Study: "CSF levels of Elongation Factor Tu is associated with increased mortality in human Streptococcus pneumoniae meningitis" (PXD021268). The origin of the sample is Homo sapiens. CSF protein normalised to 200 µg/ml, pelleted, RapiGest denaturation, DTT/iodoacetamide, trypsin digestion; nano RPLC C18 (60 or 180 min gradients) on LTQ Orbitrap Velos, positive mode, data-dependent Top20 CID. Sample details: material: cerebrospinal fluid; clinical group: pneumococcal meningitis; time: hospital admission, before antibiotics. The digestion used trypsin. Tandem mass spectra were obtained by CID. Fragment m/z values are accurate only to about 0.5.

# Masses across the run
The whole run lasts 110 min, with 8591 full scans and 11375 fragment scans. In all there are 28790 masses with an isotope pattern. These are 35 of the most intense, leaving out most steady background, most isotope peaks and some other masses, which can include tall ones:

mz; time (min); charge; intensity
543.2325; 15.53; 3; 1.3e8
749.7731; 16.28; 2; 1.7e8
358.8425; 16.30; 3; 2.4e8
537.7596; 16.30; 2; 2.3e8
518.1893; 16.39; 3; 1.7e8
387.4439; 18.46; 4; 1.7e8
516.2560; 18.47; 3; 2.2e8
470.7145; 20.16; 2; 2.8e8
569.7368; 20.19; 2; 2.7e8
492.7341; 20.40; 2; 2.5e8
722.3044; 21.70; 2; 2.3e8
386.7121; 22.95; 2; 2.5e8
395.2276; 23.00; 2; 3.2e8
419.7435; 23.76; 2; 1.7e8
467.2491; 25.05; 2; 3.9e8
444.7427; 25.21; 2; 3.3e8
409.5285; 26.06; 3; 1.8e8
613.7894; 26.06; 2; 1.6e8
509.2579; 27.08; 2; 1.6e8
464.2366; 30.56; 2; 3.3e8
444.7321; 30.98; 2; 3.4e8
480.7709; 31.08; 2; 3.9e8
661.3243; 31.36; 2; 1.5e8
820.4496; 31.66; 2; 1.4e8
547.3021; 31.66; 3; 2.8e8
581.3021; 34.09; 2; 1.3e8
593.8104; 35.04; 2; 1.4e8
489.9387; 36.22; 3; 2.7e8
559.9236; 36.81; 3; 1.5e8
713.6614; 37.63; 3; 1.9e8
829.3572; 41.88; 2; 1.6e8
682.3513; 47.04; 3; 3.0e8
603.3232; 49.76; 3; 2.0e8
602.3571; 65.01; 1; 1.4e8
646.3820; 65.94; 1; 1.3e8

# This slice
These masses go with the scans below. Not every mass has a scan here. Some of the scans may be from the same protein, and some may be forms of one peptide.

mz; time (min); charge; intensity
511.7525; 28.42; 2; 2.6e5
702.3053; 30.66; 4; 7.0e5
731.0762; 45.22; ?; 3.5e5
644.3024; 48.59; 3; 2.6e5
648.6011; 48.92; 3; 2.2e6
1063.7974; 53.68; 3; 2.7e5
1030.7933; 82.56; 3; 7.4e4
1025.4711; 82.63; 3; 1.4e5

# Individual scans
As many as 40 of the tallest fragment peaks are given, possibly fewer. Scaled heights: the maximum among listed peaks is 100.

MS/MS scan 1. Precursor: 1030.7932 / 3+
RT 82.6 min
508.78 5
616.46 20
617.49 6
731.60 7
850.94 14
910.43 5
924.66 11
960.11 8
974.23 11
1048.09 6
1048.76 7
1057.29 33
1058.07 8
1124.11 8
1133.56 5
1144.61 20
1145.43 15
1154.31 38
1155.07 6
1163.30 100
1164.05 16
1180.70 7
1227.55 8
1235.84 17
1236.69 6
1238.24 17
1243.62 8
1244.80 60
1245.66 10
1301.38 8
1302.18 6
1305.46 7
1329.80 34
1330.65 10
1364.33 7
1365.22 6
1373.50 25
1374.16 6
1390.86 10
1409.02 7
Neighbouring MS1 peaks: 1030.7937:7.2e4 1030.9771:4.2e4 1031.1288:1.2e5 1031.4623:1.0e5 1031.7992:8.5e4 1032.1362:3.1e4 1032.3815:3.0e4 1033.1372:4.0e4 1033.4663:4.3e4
Fragment annotation:
mz,ion
616.46,y5
617.49,y5 M+1
731.60,y6
850.94,b17++
924.66,b18++
974.23,b19++
1124.11,b21++
1144.61,y9
1145.43,y9 M+1
1154.31,y20-H2O++
1163.30,y20++
1180.70,b22++
1235.84,y21-H2O++
1238.24,b23++
1243.62,y10
1244.80,y21++
1301.38,y22++
1305.46,b13
1329.80,y23++
1364.33,y24-H2O++
1373.50,y24++
1390.86,y11
1409.02,y25++
Match: GGC[Carbamidomethyl]ASGLYPDAFAPVAQFVNWIDSIIQR + a calcium ion in place of two protons (+37.947 Da) (site open) (about even, 40%)
From: Neutrophil elastase (ELANE, P08246), if the peptide is right

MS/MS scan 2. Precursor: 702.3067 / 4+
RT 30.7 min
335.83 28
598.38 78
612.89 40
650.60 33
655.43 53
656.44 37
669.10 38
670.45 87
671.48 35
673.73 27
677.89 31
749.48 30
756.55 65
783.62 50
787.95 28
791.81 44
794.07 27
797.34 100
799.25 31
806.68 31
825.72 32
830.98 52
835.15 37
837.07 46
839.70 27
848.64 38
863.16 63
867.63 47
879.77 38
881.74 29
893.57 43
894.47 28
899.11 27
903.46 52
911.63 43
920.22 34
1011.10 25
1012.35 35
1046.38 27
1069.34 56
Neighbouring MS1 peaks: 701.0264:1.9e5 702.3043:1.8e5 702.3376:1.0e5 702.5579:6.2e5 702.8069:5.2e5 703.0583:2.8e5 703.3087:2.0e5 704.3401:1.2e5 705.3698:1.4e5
Fragment annotation:
mz,ion
335.83,y6++
650.60,b6
670.45,y6
671.48,y6 M+1
677.89,y12++
783.62,y7
799.25,y20+++
806.68,y14++
835.15,b21+++
837.07,y21+++
839.70,b14-H2O++
848.64,b14++
879.77,y22+++
881.74,b23-H2O+++
899.11,b15++
903.46,y23+++
911.63,y8
1069.34,b18++
Match: VAQLEAQC[Carbamidomethyl]QEPC[Carbamidomethyl]KDTVQIHDITGK with a calcium ion in place of two protons (+37.947 Da) (unlocalised) (highly likely, 90%)
From: Fibrinogen gamma chain (FGG, P02679)

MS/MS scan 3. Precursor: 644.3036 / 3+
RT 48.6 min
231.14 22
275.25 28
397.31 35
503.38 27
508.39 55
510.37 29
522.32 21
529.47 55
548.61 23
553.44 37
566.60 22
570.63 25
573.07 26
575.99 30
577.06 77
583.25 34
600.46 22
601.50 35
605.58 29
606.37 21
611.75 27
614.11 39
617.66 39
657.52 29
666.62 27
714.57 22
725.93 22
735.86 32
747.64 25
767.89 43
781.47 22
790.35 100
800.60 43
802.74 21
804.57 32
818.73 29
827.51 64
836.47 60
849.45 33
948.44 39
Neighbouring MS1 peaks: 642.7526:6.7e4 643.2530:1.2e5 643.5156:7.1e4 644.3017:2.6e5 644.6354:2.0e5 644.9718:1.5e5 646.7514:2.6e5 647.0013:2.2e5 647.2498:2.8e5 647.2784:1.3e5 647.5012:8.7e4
Fragment annotation: no assignments
Match: none found

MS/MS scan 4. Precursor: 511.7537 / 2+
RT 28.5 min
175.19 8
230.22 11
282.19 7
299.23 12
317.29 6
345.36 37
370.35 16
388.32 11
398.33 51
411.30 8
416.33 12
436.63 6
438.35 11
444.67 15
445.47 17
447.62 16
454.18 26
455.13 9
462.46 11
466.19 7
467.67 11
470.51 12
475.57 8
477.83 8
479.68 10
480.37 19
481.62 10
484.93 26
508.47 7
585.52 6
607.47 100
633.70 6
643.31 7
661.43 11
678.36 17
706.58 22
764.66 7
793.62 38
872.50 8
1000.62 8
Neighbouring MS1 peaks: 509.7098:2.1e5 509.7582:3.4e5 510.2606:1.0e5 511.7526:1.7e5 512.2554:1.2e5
Fragment annotation:
mz,ion
175.19,y1
230.22,b2
299.23,b3-H2O
317.29,b3
345.36,y3
388.32,a4 or y7-H2O++
398.33,b4-H2O
416.33,b4
508.47,y4
607.47,y5
678.36,b6
706.58,y6
793.62,y7
Match: [Carbamidomethyl]-GDSVVYGLR (more likely than not, 80%); or GD[Carbamidomethyl]SVVYGLR (less likely, 5%)
From: Osteopontin (SPP1, P10451)

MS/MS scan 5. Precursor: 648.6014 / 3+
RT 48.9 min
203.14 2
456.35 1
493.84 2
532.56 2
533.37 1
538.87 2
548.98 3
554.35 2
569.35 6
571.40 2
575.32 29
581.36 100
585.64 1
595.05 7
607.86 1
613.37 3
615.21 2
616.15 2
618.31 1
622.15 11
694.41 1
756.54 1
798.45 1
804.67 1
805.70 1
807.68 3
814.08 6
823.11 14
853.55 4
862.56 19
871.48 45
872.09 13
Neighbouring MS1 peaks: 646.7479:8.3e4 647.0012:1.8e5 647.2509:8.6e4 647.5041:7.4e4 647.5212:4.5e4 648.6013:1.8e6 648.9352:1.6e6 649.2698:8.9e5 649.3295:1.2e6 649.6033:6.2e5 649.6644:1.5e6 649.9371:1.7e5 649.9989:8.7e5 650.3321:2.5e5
Fragment annotation:
mz,ion
613.37,a6
814.08,y14-H2O++
823.11,y14++
862.56,y15-H2O++
871.48,y15++
Match: TTPPMLDSDGSFFLYSK with a calcium ion in place of two protons (+37.947 Da); the site is not settled (about even, 40%)
From: Immunoglobulin heavy constant gamma 2 (IGHG2, P01859) (or a close relative), if the peptide is right

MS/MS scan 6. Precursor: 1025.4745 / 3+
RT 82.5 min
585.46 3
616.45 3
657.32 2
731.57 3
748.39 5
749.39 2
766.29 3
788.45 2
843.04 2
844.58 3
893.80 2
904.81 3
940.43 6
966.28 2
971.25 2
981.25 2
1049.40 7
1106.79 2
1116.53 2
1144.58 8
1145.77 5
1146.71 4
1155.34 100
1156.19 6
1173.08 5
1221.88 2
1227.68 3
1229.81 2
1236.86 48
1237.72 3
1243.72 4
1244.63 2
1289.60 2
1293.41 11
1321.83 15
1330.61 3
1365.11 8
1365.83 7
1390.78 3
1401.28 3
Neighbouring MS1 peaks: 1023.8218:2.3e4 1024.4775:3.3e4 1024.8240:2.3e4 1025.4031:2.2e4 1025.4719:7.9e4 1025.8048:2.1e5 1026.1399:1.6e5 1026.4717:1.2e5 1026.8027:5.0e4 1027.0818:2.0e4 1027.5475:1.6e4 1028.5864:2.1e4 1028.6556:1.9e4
Fragment annotation: no assignments
Match: no peptide assigned

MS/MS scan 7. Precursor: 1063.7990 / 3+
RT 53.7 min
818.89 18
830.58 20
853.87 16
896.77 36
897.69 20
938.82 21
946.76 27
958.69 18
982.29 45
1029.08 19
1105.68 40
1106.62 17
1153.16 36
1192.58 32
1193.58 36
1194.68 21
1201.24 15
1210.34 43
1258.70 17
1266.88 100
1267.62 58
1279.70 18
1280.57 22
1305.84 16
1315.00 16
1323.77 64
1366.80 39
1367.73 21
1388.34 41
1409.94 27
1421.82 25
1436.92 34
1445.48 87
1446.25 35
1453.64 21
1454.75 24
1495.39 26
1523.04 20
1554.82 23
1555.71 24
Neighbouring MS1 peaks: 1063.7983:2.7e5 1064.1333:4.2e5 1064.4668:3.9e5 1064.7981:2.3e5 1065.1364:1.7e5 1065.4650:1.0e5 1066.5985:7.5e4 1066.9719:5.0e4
Fragment annotation: no assignments
Match: unknown

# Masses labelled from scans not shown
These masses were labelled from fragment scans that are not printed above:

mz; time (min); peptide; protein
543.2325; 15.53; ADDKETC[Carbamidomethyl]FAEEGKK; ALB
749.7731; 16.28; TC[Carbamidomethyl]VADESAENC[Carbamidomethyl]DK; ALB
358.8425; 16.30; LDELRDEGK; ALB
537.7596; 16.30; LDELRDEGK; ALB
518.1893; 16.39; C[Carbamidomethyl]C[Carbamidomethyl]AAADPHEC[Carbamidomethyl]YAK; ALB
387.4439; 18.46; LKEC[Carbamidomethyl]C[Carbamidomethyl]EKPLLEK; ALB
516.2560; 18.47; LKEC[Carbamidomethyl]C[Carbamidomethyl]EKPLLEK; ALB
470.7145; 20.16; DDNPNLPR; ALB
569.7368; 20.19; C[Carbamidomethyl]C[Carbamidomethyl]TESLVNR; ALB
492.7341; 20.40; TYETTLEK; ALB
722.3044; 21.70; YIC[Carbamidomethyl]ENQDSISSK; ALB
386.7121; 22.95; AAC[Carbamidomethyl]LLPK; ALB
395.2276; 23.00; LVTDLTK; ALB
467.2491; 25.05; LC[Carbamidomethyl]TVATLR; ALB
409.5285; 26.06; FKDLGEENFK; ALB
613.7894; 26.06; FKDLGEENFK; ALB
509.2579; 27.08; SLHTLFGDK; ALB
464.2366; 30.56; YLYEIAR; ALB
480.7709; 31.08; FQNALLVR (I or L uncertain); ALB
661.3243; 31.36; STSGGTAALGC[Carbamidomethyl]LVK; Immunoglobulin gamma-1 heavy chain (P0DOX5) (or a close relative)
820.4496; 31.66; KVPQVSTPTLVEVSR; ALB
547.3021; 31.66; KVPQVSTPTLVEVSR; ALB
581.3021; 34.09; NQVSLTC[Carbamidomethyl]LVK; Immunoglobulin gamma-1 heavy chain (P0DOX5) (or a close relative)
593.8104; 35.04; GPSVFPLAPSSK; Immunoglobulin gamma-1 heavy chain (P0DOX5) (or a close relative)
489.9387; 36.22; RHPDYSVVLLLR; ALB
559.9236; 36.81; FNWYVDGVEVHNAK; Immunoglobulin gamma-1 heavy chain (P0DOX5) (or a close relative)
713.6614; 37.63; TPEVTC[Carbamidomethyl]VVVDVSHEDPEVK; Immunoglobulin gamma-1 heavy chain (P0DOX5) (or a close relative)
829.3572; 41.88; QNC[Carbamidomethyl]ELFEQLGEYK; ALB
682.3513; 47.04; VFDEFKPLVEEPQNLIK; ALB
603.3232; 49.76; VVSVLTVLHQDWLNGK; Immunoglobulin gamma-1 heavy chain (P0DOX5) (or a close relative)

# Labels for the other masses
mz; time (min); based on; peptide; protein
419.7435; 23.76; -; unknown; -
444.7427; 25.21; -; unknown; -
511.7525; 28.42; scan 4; [Carbamidomethyl]-GDSVVYGLR (site uncertain); SPP1
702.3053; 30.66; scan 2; VAQLEAQC[Carbamidomethyl]QEPC[Carbamidomethyl]KDTVQIHDITGK with a calcium ion in place of two protons (+37.947 Da) (unlocalised); FGG
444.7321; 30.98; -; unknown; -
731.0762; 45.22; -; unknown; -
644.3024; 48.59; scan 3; unknown; -
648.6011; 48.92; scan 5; TTPPMLDSDGSFFLYSK with a calcium ion in place of two protons (+37.947 Da); the site is not settled (only a guess); IGHG2 (or a close relative), if the peptide is right
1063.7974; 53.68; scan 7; unknown; -
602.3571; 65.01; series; probably a PEG-type polymer or detergent, in a series 44.026 Da apart in neutral mass; -
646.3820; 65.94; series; probably a PEG-type polymer or detergent, in a series 44.026 Da apart in neutral mass; -
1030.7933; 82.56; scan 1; GGC[Carbamidomethyl]ASGLYPDAFAPVAQFVNWIDSIIQR with a calcium ion in place of two protons (+37.947 Da) (unlocalised) (only a guess); ELANE, if the peptide is right
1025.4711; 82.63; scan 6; unknown; -